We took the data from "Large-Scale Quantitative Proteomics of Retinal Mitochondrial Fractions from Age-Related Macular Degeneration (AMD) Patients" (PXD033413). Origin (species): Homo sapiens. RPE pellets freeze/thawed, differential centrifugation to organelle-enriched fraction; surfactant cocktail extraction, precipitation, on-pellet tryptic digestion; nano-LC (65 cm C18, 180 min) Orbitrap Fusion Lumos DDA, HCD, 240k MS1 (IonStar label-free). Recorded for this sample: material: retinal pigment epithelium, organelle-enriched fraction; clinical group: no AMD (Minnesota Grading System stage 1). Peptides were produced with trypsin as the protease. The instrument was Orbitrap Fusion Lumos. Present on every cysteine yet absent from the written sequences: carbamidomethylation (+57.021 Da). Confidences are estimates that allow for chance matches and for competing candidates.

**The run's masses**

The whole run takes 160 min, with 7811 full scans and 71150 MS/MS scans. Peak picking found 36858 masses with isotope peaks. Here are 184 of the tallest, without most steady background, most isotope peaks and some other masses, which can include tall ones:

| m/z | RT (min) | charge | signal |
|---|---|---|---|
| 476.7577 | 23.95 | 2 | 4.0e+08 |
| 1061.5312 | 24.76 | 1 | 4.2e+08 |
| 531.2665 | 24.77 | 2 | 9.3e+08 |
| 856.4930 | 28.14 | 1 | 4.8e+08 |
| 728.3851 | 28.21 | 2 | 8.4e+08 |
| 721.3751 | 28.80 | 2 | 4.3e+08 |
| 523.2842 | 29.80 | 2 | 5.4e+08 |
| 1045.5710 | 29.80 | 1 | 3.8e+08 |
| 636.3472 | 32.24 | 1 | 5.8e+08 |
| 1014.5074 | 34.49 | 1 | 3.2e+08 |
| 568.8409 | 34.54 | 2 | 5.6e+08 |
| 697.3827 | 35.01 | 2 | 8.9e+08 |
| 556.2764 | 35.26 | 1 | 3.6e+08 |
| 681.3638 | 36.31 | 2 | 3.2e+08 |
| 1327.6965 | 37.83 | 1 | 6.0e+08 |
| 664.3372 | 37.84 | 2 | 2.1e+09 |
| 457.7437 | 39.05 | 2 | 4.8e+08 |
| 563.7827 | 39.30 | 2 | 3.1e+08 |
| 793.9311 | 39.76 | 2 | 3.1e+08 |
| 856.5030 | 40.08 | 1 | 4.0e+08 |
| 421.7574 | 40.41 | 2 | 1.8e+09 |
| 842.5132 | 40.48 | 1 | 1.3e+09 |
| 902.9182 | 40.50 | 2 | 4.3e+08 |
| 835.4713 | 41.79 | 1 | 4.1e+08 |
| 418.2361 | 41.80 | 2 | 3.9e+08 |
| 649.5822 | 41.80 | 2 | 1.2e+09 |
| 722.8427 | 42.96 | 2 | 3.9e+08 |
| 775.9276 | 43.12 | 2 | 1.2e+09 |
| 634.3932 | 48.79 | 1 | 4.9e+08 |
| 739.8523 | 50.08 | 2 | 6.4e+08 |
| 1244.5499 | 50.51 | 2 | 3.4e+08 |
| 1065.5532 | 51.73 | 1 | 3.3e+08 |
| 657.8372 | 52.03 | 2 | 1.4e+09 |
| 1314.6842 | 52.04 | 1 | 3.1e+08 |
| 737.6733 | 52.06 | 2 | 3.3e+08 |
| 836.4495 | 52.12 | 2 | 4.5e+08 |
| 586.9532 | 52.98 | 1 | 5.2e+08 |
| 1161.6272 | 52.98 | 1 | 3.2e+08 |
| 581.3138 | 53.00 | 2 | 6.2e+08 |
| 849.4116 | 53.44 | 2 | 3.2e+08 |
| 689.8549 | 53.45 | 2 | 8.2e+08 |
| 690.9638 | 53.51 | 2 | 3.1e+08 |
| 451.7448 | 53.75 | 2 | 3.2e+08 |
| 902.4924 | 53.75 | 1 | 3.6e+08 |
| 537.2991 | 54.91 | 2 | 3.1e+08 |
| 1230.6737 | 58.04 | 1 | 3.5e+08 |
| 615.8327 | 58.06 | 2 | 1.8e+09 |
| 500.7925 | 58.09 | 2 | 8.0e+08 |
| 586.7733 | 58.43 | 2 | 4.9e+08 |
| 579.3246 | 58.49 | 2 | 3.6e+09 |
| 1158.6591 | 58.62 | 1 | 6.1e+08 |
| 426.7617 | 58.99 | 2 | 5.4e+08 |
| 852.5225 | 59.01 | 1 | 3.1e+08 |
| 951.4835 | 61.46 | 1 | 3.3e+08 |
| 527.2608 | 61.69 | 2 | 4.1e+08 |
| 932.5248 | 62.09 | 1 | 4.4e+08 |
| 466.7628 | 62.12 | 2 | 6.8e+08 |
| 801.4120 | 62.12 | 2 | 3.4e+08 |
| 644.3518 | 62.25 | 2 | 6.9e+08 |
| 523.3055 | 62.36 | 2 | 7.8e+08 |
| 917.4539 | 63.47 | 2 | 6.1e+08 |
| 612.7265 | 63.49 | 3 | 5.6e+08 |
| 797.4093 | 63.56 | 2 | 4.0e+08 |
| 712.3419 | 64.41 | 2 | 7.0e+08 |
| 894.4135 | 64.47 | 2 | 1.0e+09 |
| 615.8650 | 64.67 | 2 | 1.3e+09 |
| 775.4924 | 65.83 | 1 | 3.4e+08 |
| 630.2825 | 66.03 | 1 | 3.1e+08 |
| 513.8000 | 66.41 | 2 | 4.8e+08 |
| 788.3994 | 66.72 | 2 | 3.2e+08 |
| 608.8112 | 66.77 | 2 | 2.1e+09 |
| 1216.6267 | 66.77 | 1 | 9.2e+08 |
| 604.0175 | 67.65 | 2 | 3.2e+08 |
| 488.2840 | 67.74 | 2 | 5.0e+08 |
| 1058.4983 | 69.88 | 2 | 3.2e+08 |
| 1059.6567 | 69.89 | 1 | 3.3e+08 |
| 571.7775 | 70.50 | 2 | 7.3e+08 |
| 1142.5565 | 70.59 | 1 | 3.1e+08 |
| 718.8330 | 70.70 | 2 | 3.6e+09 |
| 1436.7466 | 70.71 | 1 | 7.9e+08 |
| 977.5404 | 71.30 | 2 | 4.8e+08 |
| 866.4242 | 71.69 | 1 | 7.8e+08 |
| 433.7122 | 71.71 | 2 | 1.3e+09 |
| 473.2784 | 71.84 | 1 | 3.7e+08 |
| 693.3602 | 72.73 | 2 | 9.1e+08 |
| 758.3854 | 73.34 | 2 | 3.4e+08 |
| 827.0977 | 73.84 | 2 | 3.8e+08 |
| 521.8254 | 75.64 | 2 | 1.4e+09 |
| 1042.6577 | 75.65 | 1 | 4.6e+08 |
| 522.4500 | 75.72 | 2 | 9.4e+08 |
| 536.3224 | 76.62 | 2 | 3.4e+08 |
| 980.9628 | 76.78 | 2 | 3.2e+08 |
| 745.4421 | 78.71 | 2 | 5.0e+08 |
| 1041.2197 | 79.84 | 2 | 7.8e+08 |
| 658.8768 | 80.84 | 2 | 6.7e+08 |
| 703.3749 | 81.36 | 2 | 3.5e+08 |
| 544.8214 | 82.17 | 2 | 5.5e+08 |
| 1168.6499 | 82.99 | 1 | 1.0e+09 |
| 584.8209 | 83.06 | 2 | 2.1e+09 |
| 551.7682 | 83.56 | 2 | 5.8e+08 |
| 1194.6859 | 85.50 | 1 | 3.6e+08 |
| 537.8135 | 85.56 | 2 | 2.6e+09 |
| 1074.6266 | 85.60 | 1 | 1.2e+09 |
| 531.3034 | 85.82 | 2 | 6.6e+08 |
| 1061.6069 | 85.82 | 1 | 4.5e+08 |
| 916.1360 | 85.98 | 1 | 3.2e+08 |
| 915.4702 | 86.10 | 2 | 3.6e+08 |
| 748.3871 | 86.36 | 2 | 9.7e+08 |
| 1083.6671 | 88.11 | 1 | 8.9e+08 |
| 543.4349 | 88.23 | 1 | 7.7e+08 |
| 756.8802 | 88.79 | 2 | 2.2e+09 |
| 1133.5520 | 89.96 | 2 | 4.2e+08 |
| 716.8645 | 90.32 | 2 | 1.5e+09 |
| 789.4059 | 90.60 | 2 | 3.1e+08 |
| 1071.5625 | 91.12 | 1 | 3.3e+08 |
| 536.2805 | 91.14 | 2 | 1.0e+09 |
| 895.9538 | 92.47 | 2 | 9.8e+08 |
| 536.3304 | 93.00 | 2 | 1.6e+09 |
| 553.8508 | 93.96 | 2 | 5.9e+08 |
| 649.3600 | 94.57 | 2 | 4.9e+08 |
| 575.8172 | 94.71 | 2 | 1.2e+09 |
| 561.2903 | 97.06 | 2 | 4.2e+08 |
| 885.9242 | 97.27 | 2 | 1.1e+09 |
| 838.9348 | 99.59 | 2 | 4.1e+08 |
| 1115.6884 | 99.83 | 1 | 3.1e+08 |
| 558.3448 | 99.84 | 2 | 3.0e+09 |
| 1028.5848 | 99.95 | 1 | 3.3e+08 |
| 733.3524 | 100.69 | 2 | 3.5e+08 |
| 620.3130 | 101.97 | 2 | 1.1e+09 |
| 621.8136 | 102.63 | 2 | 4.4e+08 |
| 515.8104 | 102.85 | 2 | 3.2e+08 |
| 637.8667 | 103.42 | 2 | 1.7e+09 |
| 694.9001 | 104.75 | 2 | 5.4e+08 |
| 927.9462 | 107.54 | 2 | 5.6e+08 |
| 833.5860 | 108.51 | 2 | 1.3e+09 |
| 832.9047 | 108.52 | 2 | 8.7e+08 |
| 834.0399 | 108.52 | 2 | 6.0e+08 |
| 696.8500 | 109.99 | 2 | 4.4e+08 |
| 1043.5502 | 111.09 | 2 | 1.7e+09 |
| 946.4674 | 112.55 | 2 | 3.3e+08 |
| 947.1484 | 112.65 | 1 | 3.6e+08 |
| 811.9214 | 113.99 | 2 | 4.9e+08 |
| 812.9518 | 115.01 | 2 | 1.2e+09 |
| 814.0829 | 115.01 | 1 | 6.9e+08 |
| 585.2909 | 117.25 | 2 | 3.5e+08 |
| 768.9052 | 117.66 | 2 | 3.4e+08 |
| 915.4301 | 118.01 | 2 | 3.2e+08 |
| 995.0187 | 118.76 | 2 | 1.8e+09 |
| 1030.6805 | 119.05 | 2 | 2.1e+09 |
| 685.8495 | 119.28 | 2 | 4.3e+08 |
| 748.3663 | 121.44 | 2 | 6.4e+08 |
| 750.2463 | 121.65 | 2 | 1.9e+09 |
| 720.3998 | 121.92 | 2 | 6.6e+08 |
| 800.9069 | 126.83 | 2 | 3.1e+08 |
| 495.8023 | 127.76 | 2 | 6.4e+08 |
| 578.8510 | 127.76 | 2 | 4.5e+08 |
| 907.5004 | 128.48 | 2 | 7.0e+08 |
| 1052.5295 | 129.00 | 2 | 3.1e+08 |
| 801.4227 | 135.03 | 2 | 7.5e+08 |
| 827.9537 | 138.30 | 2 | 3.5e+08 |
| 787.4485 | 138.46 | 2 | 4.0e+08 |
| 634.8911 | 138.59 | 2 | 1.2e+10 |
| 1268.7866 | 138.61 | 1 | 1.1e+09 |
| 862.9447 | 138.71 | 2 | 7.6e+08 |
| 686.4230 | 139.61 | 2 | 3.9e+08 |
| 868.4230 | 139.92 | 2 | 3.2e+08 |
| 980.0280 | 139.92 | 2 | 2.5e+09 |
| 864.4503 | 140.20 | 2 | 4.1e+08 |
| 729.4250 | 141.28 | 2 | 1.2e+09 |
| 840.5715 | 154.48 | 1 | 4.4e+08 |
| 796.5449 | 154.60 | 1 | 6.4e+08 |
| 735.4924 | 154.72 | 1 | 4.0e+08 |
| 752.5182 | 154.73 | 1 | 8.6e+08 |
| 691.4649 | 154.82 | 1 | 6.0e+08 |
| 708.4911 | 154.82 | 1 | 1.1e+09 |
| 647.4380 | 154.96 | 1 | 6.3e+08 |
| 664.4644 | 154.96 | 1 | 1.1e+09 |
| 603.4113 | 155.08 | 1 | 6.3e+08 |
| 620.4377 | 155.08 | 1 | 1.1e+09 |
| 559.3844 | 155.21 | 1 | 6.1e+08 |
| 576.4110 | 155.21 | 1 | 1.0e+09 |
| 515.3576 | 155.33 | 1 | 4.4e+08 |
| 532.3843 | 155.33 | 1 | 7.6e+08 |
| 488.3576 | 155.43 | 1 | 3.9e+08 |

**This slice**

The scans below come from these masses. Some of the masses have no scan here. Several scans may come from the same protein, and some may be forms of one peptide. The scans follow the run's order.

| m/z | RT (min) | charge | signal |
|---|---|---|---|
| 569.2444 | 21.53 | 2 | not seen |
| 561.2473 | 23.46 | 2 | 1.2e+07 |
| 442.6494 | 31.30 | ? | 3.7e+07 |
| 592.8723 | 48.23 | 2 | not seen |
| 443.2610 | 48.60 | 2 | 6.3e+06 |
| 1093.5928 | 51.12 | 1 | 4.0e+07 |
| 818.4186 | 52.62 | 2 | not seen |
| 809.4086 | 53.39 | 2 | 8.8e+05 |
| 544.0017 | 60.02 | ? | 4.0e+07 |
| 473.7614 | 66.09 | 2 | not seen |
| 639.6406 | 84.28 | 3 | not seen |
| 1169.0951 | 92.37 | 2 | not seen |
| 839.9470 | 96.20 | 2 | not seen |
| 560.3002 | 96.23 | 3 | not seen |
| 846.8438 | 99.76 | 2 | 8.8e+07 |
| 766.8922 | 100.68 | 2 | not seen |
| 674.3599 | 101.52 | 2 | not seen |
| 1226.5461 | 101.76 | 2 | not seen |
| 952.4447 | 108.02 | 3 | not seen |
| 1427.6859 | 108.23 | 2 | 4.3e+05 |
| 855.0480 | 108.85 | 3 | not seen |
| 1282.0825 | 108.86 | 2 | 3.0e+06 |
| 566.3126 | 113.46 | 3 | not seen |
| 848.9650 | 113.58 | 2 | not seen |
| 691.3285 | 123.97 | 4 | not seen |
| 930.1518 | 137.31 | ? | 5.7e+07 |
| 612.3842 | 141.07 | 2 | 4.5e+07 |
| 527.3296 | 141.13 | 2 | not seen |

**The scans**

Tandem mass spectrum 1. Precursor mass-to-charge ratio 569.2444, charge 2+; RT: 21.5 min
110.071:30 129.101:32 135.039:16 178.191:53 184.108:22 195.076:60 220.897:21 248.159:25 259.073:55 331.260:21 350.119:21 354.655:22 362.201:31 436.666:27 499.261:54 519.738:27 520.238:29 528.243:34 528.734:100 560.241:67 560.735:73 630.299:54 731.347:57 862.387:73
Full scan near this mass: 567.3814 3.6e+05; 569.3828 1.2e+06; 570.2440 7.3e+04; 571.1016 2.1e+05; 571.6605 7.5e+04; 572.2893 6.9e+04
Ranked matches: {"QM[Oxidation]MTMHNTK": "secure"}
Source protein: ATP synthase F(0) complex subunit a (MT-ATP6, P00846)
Fragment annotation:
- 110.07: H immonium
- 129.10: y1-H2O
- 248.16: y2
- 259.07: b2-NH3
- 362.20: y3
- 436.67: b7-H2O^2+
- 499.26: y4
- 560.24: precursor-H2O^2+
- 560.74: precursor-NH3^2+
- 630.30: y5
- 731.35: y6
- 862.39: y7

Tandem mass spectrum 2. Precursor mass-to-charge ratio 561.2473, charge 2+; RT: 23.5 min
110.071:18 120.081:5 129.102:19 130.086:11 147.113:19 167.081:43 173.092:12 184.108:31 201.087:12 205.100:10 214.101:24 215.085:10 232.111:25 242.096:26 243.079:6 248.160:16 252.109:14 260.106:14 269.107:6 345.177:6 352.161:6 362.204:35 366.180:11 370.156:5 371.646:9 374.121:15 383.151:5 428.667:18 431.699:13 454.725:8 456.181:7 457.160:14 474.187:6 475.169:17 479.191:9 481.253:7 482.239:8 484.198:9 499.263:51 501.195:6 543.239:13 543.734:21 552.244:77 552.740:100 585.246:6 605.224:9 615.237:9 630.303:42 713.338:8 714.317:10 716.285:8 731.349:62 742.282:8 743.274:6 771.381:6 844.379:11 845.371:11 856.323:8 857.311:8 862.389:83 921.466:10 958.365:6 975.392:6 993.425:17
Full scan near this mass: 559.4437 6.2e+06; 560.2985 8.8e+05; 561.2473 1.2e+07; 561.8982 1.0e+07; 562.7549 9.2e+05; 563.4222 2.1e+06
Compared with scan 1, the neutral mass is about 15.99 Da lighter. The peaks in common include scan 1's y2, y3, y4, y5, y6 and y7.
Ranked matches: {"QMMTMHNTK": "secure"}
Source protein: ATP synthase F(0) complex subunit a (MT-ATP6, P00846)
Fragment annotation:
- 110.07: H immonium
- 129.10: y1-H2O
- 130.09: y1-NH3
- 147.11: y1
- 232.11: a2
- 242.10: b2-H2O
- 243.08: b2-NH3
- 248.16: y2
- 252.11: internal-HN
- 260.11: b2
- 269.11: internal-MH
- 345.18: y3-NH3
- 362.20: y3
- 366.18: y6^2+
- 370.16: internal-TMH
- 371.65: b6-H2O^2+
- 374.12: b3-NH3
- 383.15: internal-MHN
- 428.67: b7-H2O^2+
- 431.70: y7^2+
- 474.19: b4-H2O
- 475.17: b4-NH3
- 479.19: b8-H2O^2+
- 481.25: y4-H2O
- 482.24: y4-NH3
- 484.20: internal-TMHN
- 499.26: y4
- 501.20: internal-MTMH
- 552.24: precursor-H2O^2+
- 552.74: precursor-NH3^2+
- 605.22: b5-H2O
- 630.30: y5
- 713.34: y6-H2O
- 731.35: y6
- 742.28: b6-H2O
- 743.27: b6-NH3
- 844.38: y7-H2O
- 845.37: y7-NH3
- 856.32: b7-H2O
- 857.31: b7-NH3
- 862.39: y7
- 958.37: b8-NH3
- 975.39: b8
- 993.43: y8

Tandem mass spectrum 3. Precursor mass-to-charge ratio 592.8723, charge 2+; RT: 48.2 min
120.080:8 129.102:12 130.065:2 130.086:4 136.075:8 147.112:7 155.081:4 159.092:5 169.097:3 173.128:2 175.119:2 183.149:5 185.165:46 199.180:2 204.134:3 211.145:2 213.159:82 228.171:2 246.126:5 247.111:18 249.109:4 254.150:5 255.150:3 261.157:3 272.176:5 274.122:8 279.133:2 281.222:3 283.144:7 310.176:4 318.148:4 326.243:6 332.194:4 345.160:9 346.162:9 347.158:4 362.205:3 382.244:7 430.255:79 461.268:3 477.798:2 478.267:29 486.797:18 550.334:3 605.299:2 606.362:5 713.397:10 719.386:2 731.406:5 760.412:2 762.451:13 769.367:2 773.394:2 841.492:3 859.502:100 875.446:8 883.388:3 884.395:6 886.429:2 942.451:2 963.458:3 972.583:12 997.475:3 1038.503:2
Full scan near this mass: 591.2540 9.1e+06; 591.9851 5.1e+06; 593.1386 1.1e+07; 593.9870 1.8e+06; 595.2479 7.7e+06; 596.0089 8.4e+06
Ranked matches: {"VLLPGVKPAYK": "secure"}
Source protein: Unconventional myosin-VIIa (MYO7A, Q13402)
Fragment annotation:
- 129.10: y1-H2O
- 130.09: y1-NH3
- 136.08: Y immonium
- 147.11: y1
- 155.08: internal-PG
- 169.10: internal-PA
- 183.15: internal-LP-CO
- 185.17: a2
- 211.15: internal-LP
- 213.16: b2
- 228.17: internal-VK
- 254.15: internal-PGV
- 310.18: y2
- 326.24: b3
- 382.24: internal-PGVK
- 430.26: y8^2+
- 478.27: y4
- 486.80: y9^2+
- 550.33: internal-PGVKPA
- 606.36: y5
- 762.45: y7
- 859.50: y8
- 972.58: y9

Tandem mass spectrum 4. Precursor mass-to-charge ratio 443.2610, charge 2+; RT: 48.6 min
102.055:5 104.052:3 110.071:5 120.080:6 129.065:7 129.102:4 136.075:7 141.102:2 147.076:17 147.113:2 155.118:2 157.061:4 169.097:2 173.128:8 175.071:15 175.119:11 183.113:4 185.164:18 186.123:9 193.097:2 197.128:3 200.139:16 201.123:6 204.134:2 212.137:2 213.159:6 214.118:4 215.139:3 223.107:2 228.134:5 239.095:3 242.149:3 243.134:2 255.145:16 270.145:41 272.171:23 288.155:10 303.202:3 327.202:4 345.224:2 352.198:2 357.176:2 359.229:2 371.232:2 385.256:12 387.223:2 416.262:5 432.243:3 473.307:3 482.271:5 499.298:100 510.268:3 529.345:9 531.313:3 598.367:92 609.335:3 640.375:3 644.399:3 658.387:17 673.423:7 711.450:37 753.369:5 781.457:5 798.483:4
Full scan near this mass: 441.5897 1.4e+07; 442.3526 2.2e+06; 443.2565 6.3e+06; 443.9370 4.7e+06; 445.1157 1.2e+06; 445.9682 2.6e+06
Ranked matches: {"SSLVNIPR": "secure"}
Source protein: Secreted frizzled-related protein 3 (FRZB, Q92765)
Fragment annotation:
- 147.08: a2
- 157.06: b2-H2O
- 173.13: internal-SL-CO
- 175.07: b2
- 175.12: y1
- 183.11: internal-SL-H2O
- 185.16: internal-LV-CO
- 186.12: internal-VN-CO
- 200.14: internal-NI-CO
- 201.12: internal-SL
- 213.16: internal-LV
- 214.12: internal-VN
- 228.13: internal-NI
- 255.15: y2-NH3
- 270.15: b3-H2O
- 272.17: y2
- 288.16: b3
- 327.20: internal-LVN
- 359.23: a4
- 385.26: y3
- 387.22: b4
- 482.27: y4-NH3
- 499.30: y4
- 598.37: y5
- 711.45: y6
- 781.46: y7-NH3
- 798.48: y7

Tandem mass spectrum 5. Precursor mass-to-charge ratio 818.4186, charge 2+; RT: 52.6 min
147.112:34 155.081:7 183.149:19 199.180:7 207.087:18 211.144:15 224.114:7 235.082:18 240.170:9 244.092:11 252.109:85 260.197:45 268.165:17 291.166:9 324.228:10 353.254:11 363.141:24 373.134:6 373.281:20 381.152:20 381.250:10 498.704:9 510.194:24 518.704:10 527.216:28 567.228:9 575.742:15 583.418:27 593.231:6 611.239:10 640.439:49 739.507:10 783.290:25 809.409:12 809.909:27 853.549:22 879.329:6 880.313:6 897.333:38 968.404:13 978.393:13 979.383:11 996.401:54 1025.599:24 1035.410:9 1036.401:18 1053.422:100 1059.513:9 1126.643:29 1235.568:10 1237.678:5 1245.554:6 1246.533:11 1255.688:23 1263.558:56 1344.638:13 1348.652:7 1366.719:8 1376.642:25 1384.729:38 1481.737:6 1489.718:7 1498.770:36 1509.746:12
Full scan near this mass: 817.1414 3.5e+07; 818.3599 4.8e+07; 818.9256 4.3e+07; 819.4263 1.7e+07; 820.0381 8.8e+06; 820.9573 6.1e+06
Ranked matches: {"HNEETGDNVGPLIIK": "secure"}
Source protein: CDGSH iron-sulfur domain-containing protein 1 (CISD1, Q9NZ45)
Fragment annotation:
- 147.11: y1
- 155.08: internal-GP
- 183.15: internal-PL-CO
- 211.14: internal-PL
- 224.11: a2
- 235.08: b2-NH3
- 244.09: internal-NE
- 252.11: b2
- 260.20: y2
- 268.17: internal-GPL
- 324.23: internal-PLI
- 363.14: b3-H2O
- 373.13: internal-NEE
- 373.28: y3
- 381.15: b3
- 381.25: internal-GPLI
- 498.70: b9^2+
- 510.19: b4
- 518.70: b10-NH3^2+
- 527.22: b10^2+
- 567.23: b11-NH3^2+
- 575.74: b11^2+
- 583.42: y5
- 593.23: b5-H2O
- 611.24: b5
- 640.44: y6
- 739.51: y7
- 783.29: b7
- 809.41: precursor-H2O^2+
- 809.91: precursor-NH3^2+
- 853.55: y8
- 879.33: b8-H2O
- 880.31: b8-NH3
- 897.33: b8
- 968.40: a9
- 978.39: b9-H2O
- 979.38: b9-NH3
- 996.40: b9
- 1025.60: y10
- 1035.41: b10-H2O
- 1036.40: b10-NH3
- 1053.42: b10
- 1126.64: y11
- 1235.57: a12
- 1237.68: y12-H2O
- 1245.55: b12-H2O
- 1246.53: b12-NH3
- 1255.69: y12
- 1263.56: b12
- 1348.65: a13
- 1366.72: y13-H2O
- 1376.64: b13
- 1384.73: y13
- 1481.74: y14-NH3
- 1489.72: b14
- 1498.77: y14

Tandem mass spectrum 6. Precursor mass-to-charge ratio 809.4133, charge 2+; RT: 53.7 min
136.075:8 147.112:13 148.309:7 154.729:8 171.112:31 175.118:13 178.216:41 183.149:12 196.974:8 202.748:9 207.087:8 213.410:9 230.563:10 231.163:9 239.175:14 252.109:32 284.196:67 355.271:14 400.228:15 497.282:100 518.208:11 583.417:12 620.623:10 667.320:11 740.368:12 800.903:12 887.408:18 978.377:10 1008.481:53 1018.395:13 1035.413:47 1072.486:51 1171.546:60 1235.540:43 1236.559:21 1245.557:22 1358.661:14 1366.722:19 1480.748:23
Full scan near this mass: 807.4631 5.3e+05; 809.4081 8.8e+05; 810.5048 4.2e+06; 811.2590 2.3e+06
Ranked matches: {"HNEETGD[Dehydrated]NVGPLIIK": "outside chance", "HNEET[Dehydrated]GDNVGPLIIK": "outside chance", "HNE[Dehydrated]ETGDNVGPLIIK": "outside chance", "HNEE[Dehydrated]TGDNVGPLIIK": "outside chance"}
The fragments leave the site open.
Source protein: CDGSH iron-sulfur domain-containing protein 1 (CISD1, Q9NZ45)
Fragment annotation (top candidate):
- 147.11: y1
- 252.11: b2
- 355.27: y3-H2O
- 518.21: b10^2+
- 583.42: y5
- 800.90: precursor-NH3^2+
- 978.38: b9
- 1018.40: b10-NH3
- 1035.41: b10
- 1245.56: b12
- 1366.72: y13
- 1480.75: y14

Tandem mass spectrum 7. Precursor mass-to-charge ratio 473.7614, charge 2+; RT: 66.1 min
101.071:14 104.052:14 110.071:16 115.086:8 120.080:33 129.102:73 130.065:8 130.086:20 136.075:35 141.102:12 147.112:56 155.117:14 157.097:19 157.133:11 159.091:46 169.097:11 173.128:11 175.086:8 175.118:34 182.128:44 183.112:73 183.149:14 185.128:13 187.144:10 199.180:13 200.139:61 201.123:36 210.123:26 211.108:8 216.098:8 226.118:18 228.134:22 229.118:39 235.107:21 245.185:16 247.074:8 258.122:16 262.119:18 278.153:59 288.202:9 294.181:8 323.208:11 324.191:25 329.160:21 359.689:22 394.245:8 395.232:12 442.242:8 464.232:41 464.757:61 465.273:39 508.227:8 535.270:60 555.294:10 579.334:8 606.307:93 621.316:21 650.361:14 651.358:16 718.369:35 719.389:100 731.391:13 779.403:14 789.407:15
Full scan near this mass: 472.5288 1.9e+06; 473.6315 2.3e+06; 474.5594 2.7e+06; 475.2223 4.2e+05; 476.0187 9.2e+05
Ranked matches: {"QVLAAWMK": "secure"}
Source protein: 5'-nucleotidase domain-containing protein 2 (NT5DC2, Q9H857)
Fragment annotation:
- 101.07: a1
- 104.05: M immonium
- 129.10: y1-H2O
- 130.09: y1-NH3
- 147.11: y1
- 157.13: internal-LA-CO
- 159.09: W immonium
- 185.13: internal-LA
- 200.14: a2
- 210.12: b2-H2O
- 211.11: b2-NH3
- 228.13: b2
- 258.12: internal-AW
- 278.15: y2
- 323.21: b3-H2O
- 324.19: b3-NH3
- 329.16: internal-AAW
- 394.25: b4-H2O
- 395.23: b4-NH3
- 442.24: internal-LAAW
- 464.23: y3
- 464.76: precursor-H2O^2+
- 535.27: y4
- 606.31: y5
- 651.36: b6-H2O
- 719.39: y6

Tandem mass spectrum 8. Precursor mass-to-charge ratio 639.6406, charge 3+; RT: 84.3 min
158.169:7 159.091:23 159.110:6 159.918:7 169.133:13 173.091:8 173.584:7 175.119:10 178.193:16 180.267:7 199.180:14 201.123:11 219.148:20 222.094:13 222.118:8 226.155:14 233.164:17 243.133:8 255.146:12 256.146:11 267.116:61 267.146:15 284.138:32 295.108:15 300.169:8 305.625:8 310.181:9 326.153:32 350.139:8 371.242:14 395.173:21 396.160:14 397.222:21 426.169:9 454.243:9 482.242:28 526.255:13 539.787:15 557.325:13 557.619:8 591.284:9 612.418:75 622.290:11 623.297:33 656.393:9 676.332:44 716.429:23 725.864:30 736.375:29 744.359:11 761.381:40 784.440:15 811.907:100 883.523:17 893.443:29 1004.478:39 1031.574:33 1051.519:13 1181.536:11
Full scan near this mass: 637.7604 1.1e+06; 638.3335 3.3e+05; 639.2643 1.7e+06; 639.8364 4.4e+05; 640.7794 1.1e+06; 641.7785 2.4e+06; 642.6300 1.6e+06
Ranked matches: {"MYTAVGSEWRPFGYPR": "secure"}
Source protein: Mitochondrial chaperone BCS1 (BCS1L, Q9Y276)
Fragment annotation:
- 159.09: W immonium
- 173.09: internal-TA
- 175.12: y1
- 255.15: y2-NH3
- 267.12: a2
- 295.11: b2
- 396.16: b3
- 539.79: y8^2+
- 591.28: b10^2+
- 622.29: y5-NH3
- 623.30: b6
- 676.33: y11^2+
- 725.86: y12^2+
- 736.38: y6
- 761.38: y13^2+
- 811.91: y14^2+
- 893.44: y15^2+
- 1181.54: b10

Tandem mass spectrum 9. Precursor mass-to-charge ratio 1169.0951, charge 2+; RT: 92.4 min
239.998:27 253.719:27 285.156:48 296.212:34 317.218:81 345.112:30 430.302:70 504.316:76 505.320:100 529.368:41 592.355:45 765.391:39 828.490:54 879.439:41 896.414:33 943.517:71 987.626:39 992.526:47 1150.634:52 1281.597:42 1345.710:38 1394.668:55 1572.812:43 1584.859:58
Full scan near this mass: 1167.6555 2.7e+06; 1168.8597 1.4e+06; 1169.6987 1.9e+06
Ranked matches: {"NGLLTEHNICEINGQNVIGLK via the M+1 peak": "probable"}
Source protein: Syntenin-1 (SDCBP, O00560)
Fragment annotation:
- 285.16: b3
- 317.22: y3
- 430.30: y4
- 529.37: y5
- 765.39: b7
- 828.49: y8
- 879.44: b8
- 992.53: b9
- 1281.60: b11
- 1394.67: b12

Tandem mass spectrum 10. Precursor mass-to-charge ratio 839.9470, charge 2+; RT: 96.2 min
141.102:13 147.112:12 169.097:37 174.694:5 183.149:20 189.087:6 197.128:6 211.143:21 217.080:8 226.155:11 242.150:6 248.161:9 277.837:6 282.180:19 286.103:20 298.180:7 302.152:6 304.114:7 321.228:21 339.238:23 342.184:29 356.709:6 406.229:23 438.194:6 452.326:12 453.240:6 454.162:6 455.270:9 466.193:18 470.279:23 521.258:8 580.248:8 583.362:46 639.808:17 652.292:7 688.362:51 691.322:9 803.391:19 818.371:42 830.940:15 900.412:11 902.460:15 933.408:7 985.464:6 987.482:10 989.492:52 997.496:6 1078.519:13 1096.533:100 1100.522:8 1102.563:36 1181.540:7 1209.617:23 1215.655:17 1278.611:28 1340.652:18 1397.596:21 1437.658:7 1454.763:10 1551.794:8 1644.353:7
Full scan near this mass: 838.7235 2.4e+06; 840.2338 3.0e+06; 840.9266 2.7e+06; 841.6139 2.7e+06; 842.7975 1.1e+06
Ranked matches: {"KPIMLPVTFMDGTTK": "secure"}
Source protein: Unconventional myosin-VIIa (MYO7A, Q13402)
Fragment annotation:
- 147.11: y1
- 226.16: b2
- 248.16: y2
- 321.23: b3-H2O
- 339.24: b3
- 342.18: internal-PIM
- 406.23: y4
- 455.27: internal-PIML
- 470.28: b4
- 521.26: y5
- 583.36: b5
- 652.29: y6
- 830.94: precursor-H2O^2+
- 900.41: y8
- 1078.52: y10-H2O
- 1096.53: y10
- 1209.62: y11
- 1340.65: y12

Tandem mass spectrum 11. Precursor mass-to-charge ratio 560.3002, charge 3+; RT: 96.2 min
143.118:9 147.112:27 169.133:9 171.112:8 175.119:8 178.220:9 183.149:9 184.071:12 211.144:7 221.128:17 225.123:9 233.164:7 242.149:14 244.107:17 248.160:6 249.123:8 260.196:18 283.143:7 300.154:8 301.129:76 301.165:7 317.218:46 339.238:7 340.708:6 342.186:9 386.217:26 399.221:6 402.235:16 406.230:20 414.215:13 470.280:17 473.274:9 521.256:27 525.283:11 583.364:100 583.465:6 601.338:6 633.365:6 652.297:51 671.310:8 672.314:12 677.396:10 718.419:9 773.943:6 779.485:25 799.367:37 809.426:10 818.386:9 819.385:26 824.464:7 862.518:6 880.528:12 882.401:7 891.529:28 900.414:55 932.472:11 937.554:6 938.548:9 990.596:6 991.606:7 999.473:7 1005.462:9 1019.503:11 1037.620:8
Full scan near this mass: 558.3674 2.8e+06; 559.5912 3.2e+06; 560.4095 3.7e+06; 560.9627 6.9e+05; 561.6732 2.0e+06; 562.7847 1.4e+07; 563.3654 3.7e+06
Same neutral mass as scan 10, at another charge and at about the same time. Shared peaks include scan 10's b4, b5, y1, y2, y4, y5, y6 and y8.
Ranked matches: {"KPIMLPVTFMDGTTK": "secure"}
Source protein: Unconventional myosin-VIIa (MYO7A, Q13402)
Fragment annotation:
- 147.11: y1
- 183.15: internal-PI-CO
- 211.14: internal-PI
- 221.13: internal-TF-CO
- 248.16: y2
- 249.12: internal-TF
- 339.24: b3
- 340.71: b6^2+
- 342.19: internal-PIM
- 406.23: y4
- 470.28: b4
- 521.26: y5
- 583.36: b5
- 652.30: y6
- 779.49: b7
- 799.37: y7
- 862.52: b8-H2O
- 880.53: b8
- 882.40: y8-H2O
- 900.41: y8
- 999.47: y9

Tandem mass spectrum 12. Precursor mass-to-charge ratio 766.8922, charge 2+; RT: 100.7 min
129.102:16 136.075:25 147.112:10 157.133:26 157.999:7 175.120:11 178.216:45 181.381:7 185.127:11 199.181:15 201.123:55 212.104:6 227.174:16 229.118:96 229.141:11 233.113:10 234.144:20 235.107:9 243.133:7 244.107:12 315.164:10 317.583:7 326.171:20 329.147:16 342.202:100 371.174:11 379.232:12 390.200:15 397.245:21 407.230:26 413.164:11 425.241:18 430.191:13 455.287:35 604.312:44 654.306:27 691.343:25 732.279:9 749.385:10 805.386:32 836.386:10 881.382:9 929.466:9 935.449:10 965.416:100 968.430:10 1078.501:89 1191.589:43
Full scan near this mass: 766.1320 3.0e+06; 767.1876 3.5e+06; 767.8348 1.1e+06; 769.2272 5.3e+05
Ranked matches: {"DLLLLCNSPCISK": "secure"}
Source protein: Calcium/manganese antiporter SLC30A10 (SLC30A10, Q6XR72)
Fragment annotation:
- 129.10: y1-H2O
- 147.11: y1
- 199.18: internal-LL-CO
- 201.12: a2
- 227.17: internal-LL
- 229.12: b2
- 234.14: y2
- 342.20: b3
- 371.17: internal-PCI
- 455.29: b4
- 604.31: y5
- 691.34: y6
- 805.39: y7
- 929.47: b8
- 965.42: y8
- 1078.50: y9
- 1191.59: y10

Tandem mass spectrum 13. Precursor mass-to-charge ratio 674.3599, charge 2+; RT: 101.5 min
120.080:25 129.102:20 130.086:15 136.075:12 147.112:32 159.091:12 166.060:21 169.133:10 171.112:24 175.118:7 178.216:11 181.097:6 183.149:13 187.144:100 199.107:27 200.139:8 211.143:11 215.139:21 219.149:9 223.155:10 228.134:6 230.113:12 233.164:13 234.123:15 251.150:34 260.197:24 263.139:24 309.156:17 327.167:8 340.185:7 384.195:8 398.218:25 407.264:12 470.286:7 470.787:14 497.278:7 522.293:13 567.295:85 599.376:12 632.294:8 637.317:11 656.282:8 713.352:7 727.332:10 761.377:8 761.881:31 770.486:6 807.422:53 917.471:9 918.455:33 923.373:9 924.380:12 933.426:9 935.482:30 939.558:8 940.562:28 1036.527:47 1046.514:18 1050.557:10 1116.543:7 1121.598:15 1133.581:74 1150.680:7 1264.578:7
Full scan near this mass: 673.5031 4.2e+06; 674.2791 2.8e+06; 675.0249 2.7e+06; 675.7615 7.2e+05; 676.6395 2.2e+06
Ranked matches: {"TLPTQGIDDFLK": "secure"}
Source protein: Cytochrome P450 4F11 (CYP4F11, Q9HBI6)
Fragment annotation:
- 120.08: F immonium
- 129.10: y1-H2O
- 130.09: y1-NH3
- 147.11: y1
- 171.11: internal-GI
- 181.10: internal-PT-H2O
- 183.15: internal-LP-CO
- 187.14: a2
- 199.11: internal-PT
- 211.14: internal-LP
- 215.14: b2
- 230.11: internal-TQ
- 260.20: y2
- 309.16: internal-PTQ-H2O
- 327.17: internal-PTQ
- 407.26: y3
- 522.29: y4
- 567.30: y10^2+
- 637.32: y5
- 807.42: y7
- 917.47: y8-H2O
- 918.46: y8-NH3
- 935.48: y8
- 1036.53: y9
- 1133.58: y10

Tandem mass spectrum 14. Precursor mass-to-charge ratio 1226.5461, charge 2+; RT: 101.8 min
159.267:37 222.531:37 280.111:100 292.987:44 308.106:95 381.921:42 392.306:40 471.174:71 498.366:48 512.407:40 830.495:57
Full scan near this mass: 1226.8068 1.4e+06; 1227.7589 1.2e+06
Ranked matches: {"CFYTTDTECDLTDEIVKDVK": "uncertain"}
Source protein: Tissue factor (F3, P13726), if the peptide is right
Fragment annotation:
- 280.11: a2
- 308.11: b2
- 471.17: b3
- 830.50: y7

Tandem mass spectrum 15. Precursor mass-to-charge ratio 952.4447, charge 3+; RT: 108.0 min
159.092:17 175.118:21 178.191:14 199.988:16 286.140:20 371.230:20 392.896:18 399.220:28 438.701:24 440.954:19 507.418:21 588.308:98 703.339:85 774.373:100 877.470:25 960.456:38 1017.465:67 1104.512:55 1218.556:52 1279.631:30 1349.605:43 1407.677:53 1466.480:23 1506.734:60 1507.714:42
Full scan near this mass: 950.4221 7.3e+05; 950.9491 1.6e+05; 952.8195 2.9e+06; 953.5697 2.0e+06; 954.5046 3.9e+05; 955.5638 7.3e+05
Ranked matches: {"GDLIILDHDTGEQVMNSGWAN[Deamidated]GINER": "secure"}
Source protein: Unconventional myosin-VIIa (MYO7A, Q13402)
Fragment annotation:
- 159.09: W immonium
- 175.12: y1
- 286.14: b3
- 371.23: a4
- 399.22: b4
- 588.31: y5
- 703.34: y6
- 774.37: y7
- 877.47: b8
- 960.46: y8
- 1017.47: y9
- 1104.51: y10
- 1218.56: y11
- 1279.63: b12
- 1349.61: y12
- 1407.68: b13
- 1506.73: b14

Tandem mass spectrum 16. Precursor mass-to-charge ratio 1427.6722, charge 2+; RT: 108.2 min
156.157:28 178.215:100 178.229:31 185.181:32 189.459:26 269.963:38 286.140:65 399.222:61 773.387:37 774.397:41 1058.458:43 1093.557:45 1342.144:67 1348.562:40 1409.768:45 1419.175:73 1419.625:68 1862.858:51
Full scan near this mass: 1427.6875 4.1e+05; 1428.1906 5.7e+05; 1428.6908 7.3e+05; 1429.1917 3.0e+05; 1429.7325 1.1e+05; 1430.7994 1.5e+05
Compared with scan 15, this peptide measures about 0.98 Da lighter. Shared peaks include scan 15's b3 and b4. Moved by the same mass: scan 15's y7 to 773.39.
Ranked matches: {"GDLIILDHDTGEQVMNSGWANGINER": "uncertain"}
Source protein: Unconventional myosin-VIIa (MYO7A, Q13402), if the peptide is right
Fragment annotation:
- 286.14: b3
- 399.22: b4
- 773.39: y7
- 1093.56: b10
- 1419.18: precursor-NH3^2+
- 1862.86: y17

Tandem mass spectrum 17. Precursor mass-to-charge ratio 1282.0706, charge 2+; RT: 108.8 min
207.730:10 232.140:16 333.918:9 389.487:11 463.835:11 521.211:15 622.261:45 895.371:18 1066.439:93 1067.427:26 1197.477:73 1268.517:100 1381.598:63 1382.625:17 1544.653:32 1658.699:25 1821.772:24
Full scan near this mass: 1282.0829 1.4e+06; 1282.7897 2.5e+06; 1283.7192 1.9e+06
Ranked matches: {"LGLGQASDYNYLAMGNCITCEGR": "secure"}
Source protein: Unconventional myosin-VIIa (MYO7A, Q13402)
Fragment annotation:
- 232.14: y2
- 521.21: y4
- 622.26: y5
- 895.37: y7
- 1066.44: y9
- 1197.48: y10
- 1268.52: y11
- 1381.60: y12
- 1544.65: y13
- 1658.70: y14
- 1821.77: y15

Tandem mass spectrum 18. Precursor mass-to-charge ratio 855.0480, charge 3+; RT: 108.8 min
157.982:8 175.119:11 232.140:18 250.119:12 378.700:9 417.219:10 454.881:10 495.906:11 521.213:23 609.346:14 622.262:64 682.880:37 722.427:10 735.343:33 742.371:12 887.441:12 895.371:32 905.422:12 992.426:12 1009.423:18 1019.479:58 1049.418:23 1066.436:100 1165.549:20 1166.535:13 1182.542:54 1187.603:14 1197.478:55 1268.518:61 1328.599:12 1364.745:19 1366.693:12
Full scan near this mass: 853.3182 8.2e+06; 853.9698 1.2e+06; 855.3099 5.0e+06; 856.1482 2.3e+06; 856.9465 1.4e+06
The same neutral mass as scan 17, in a different charge state and at about the same time. Recurring here: that scan's y2, y4, y5, y7, y9, y10 and y11.
Ranked matches: {"LGLGQASDYNYLAMGNCITCEGR": "secure"}
Source protein: Unconventional myosin-VIIa (MYO7A, Q13402)
Fragment annotation:
- 175.12: y1
- 232.14: y2
- 521.21: y4
- 622.26: y5
- 735.34: y6
- 742.37: b8
- 895.37: y7
- 1009.42: y8
- 1019.48: b10
- 1049.42: y9-NH3
- 1066.44: y9
- 1182.54: b11
- 1197.48: y10
- 1268.52: y11

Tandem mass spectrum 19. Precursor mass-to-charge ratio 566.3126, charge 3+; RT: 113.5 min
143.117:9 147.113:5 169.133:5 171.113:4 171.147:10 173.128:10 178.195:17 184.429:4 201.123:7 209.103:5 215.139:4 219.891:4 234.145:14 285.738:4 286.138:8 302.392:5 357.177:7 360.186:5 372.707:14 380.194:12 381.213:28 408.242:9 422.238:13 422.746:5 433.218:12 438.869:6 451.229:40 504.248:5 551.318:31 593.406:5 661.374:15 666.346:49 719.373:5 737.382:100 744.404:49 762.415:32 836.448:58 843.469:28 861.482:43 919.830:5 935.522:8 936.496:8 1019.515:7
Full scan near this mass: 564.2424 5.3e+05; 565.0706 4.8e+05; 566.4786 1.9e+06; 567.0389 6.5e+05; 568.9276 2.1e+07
Ranked matches: {"ELHAPLTVVADGLFSK": "secure"}
Source protein: Squalene monooxygenase (SQLE, Q14534)
Fragment annotation:
- 143.12: internal-VA-CO
- 147.11: y1
- 171.11: internal-VA
- 173.13: internal-TV-CO
- 201.12: internal-TV
- 209.10: internal-HA
- 215.14: a2
- 234.15: y2
- 286.14: internal-VAD
- 357.18: internal-ADGL
- 360.19: y7-H2O^2+
- 372.71: b7-H2O^2+
- 380.19: b3
- 381.21: y3
- 422.24: b8-H2O^2+
- 433.22: b4-H2O
- 451.23: b4
- 551.32: y5
- 666.35: y6
- 719.37: y7-H2O
- 737.38: y7
- 744.40: b7-H2O
- 762.42: b7
- 836.45: y8
- 843.47: b8-H2O
- 861.48: b8
- 935.52: y9

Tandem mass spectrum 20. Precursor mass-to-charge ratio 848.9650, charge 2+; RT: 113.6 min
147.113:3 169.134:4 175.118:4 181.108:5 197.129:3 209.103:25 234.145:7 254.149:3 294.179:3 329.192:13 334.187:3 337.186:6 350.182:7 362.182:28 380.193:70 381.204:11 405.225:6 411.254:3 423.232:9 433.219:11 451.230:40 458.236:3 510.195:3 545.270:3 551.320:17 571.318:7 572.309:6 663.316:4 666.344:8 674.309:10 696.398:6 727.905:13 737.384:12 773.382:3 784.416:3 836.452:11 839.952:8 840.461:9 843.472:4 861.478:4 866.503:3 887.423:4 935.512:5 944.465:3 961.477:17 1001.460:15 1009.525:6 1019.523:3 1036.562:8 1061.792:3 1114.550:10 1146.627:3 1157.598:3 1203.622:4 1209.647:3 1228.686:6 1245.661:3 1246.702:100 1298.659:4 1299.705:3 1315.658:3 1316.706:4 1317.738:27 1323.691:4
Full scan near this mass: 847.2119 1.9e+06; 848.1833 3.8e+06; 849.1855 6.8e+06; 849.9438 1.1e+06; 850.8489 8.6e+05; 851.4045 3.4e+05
Same neutral mass as scan 19, at another charge and at about the same time. Shared peaks include that scan's b8, y1, y2, y5, y6, y7, y8 and y9.
Ranked matches: {"ELHAPLTVVADGLFSK": "secure"}
Source protein: Squalene monooxygenase (SQLE, Q14534)
Fragment annotation:
- 147.11: y1
- 181.11: internal-HA-CO
- 209.10: internal-HA
- 234.15: y2
- 362.18: b3-H2O
- 380.19: b3
- 423.23: a4
- 433.22: b4-H2O
- 451.23: b4
- 551.32: y5
- 666.34: y6
- 727.91: y14^2+
- 737.38: y7
- 836.45: y8
- 839.95: precursor-H2O^2+
- 840.46: precursor-NH3^2+
- 843.47: b8-H2O
- 861.48: b8
- 935.51: y9
- 1019.52: y10-NH3
- 1036.56: y10
- 1146.63: b11
- 1203.62: b12
- 1228.69: y12-H2O
- 1246.70: y12
- 1316.71: b13
- 1317.74: y13
Probable co-eluting peptide: EGDAHPLGALPVGTLINNVESEPGR, charge 3, m/z 848.10; its peaks: y1 175.12, y3 329.19, y4 458.24, b5 510.20, y5 545.27, y6 674.31, y7 773.38, y8 887.42, b10 961.48, y9 1001.46, y10 1114.55, b12 1157.60, b14 1315.66

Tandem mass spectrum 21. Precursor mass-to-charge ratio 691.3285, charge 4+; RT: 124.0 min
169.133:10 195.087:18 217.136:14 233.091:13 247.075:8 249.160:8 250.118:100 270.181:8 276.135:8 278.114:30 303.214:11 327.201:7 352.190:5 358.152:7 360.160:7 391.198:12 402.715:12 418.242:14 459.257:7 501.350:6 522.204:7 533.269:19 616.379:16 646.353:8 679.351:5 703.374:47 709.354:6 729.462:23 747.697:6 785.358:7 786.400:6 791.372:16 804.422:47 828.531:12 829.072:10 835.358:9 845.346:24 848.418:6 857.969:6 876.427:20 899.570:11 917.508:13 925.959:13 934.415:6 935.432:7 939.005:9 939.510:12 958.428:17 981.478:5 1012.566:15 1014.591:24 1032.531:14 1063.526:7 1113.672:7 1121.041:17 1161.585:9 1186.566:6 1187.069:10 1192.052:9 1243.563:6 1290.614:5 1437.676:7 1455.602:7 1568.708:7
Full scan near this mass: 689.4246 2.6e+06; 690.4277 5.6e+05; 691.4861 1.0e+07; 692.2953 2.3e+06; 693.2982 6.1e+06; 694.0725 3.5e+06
Ranked matches: {"NYIMDFQVGKEFEEDLTGIDDRK": "secure"}
Source protein: Retinol-binding protein 1 (RBP1, P09455)
Fragment annotation:
- 247.08: internal-MD
- 250.12: a2
- 276.14: internal-FQ
- 278.11: b2
- 303.21: y2
- 352.19: y6^2+
- 360.16: internal-IMD
- 391.20: b3
- 402.72: y7^2+
- 418.24: y3
- 459.26: y8^2+
- 522.20: internal-MDFQ
- 533.27: y4
- 646.35: y5
- 703.37: y6
- 709.35: y18^3+
- 747.70: y19^3+
- 791.37: y20^3+
- 804.42: y7
- 829.07: y21^3+
- 876.43: y15^2+
- 917.51: y8
- 925.96: y16^2+
- 981.48: y17-NH3^2+
- 1032.53: y9
- 1063.53: y18^2+
- 1121.04: y19^2+
- 1161.59: y10
- 1186.57: y20^2+
- 1187.07: y20^2+ iso1
- 1290.61: y11
- 1437.68: y12
Probable co-eluting peptide: GHYTEGAELVDAVLDVVRK, charge 3, m/z 691.03; its peaks: b2 195.09, b3 358.15, y4 501.35, y5 616.38, y6 729.46, y7 828.53, b8 845.35, y8 899.57, b9 958.43, y9 1014.59, b12 1243.56

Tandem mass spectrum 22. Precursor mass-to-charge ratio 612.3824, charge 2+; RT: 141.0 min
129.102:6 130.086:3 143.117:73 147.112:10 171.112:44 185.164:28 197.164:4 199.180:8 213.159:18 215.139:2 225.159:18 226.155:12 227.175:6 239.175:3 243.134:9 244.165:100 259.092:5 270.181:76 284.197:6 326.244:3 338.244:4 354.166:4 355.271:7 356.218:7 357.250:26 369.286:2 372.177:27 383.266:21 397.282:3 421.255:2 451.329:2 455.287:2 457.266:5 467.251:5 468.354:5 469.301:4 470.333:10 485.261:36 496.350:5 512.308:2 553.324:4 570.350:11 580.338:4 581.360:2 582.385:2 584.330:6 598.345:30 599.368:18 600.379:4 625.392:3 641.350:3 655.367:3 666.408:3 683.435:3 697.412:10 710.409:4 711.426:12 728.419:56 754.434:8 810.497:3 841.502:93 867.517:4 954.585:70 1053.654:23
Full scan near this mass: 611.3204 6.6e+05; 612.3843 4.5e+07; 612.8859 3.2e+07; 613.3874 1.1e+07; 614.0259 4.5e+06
Ranked matches: {"GIVLLEELLPK": "secure"}
Source protein: Mitochondrial fission 1 protein (FIS1, Q9Y3D6)
Fragment annotation:
- 129.10: y1-H2O
- 130.09: y1-NH3
- 143.12: a2
- 147.11: y1
- 171.11: b2
- 185.16: internal-IV-CO
- 199.18: internal-LL-CO
- 213.16: internal-IV
- 215.14: internal-LE-CO
- 226.16: y2-H2O
- 227.18: internal-LL
- 243.13: internal-LE
- 244.17: y2
- 259.09: internal-EE
- 270.18: b3
- 326.24: internal-IVL
- 354.17: internal-LEE-H2O
- 355.27: a4
- 356.22: internal-LLE
- 357.25: y3
- 372.18: internal-LEE
- 383.27: b4
- 421.26: y7^2+
- 455.29: internal-VLLE
- 468.35: a5
- 470.33: y4
- 485.26: internal-LLEE
- 496.35: b5
- 581.36: y5-H2O
- 625.39: b6
- 710.41: y6-H2O
- 728.42: y6
- 754.43: b7
- 841.50: y7
- 867.52: b8
- 954.59: y8
- 1053.65: y9

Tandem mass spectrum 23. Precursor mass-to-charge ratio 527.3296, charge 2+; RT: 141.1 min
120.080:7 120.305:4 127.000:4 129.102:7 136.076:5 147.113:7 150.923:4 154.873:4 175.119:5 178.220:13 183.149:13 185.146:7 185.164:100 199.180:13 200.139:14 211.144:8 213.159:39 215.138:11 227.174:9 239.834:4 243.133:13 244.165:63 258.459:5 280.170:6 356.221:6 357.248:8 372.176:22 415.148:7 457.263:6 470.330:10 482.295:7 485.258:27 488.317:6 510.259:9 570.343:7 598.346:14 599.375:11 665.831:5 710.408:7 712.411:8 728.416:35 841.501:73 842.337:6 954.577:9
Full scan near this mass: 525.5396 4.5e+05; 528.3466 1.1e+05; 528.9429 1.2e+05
Relative to scan 22, this peptide measures about 170.11 Da lighter. Shared peaks include scan 22's y1, y2, y3, y4, y6, y7 and y8. Shifted by that mass: that scan's b4 to 213.16 (b2 here).
Ranked matches: {"VLLEELLPK": "secure"}
Source protein: Mitochondrial fission 1 protein (FIS1, Q9Y3D6)
Fragment annotation:
- 129.10: y1-H2O
- 147.11: y1
- 183.15: internal-LP-CO
- 185.16: a2
- 199.18: internal-LL-CO
- 211.14: internal-LP
- 213.16: b2
- 215.14: internal-LE-CO
- 227.17: internal-LL
- 243.13: internal-LE
- 244.17: y2
- 357.25: y3
- 372.18: internal-LEE
- 470.33: y4
- 485.26: internal-LLEE
- 599.38: y5
- 710.41: y6-H2O
- 728.42: y6
- 841.50: y7
- 954.58: y8

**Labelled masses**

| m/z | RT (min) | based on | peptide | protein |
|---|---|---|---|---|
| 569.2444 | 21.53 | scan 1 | QM[Oxidation]MTMHNTK | MT-ATP6 |
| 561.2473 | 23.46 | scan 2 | QMMTMHNTK | MT-ATP6 |
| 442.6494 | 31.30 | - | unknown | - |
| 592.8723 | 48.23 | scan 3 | VLLPGVKPAYK | MYO7A |
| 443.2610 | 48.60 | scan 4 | SSLVNIPR | FRZB |
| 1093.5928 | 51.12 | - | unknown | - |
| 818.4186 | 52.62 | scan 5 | HNEETGDNVGPLIIK | CISD1 |
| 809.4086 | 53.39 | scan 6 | HNEETGD[Dehydrated]NVGPLIIK (site uncertain) | CISD1 |
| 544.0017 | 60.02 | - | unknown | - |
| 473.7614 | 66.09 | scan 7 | QVLAAWMK | NT5DC2 |
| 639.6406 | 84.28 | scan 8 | MYTAVGSEWRPFGYPR | BCS1L |
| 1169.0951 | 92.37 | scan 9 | NGLLTEHNICEINGQNVIGLK via the M+1 peak | SDCBP |
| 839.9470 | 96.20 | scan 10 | KPIMLPVTFMDGTTK | MYO7A |
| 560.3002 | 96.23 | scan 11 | KPIMLPVTFMDGTTK | MYO7A |
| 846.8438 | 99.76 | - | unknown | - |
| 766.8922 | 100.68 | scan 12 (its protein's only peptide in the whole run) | DLLLLCNSPCISK | SLC30A10 (rests on one peptide) |
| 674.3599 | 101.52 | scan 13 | TLPTQGIDDFLK | CYP4F11 |
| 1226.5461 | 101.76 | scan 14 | CFYTTDTECDLTDEIVKDVK (uncertain) | F3, if the peptide is right |
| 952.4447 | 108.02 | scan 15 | GDLIILDHDTGEQVMNSGWAN[Deamidated]GINER | MYO7A |
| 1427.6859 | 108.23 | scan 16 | GDLIILDHDTGEQVMNSGWANGINER (uncertain) | MYO7A, if the peptide is right |
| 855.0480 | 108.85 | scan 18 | LGLGQASDYNYLAMGNCITCEGR | MYO7A |
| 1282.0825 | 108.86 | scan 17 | LGLGQASDYNYLAMGNCITCEGR | MYO7A |
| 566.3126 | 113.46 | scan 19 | ELHAPLTVVADGLFSK | SQLE |
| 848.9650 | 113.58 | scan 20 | ELHAPLTVVADGLFSK | SQLE |
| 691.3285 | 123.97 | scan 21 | NYIMDFQVGKEFEEDLTGIDDRK | RBP1 |
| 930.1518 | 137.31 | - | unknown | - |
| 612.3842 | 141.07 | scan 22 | GIVLLEELLPK | FIS1 |
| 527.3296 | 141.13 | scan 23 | VLLEELLPK | FIS1 |

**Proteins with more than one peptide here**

- Scans 3, 10, 11, 15, 17 and 18: 4 peptides of Unconventional myosin-VIIa (MYO7A, Q13402). These scans cover residues 270-292, 687-697, 1256-1270 and 1630-1655 of its 2215 residues. Scan 16 may belong here too.
- Scans 22 and 23: 2 peptides of Mitochondrial fission 1 protein (FIS1, Q9Y3D6). These scans cover residues 54-64 of its 152 residues.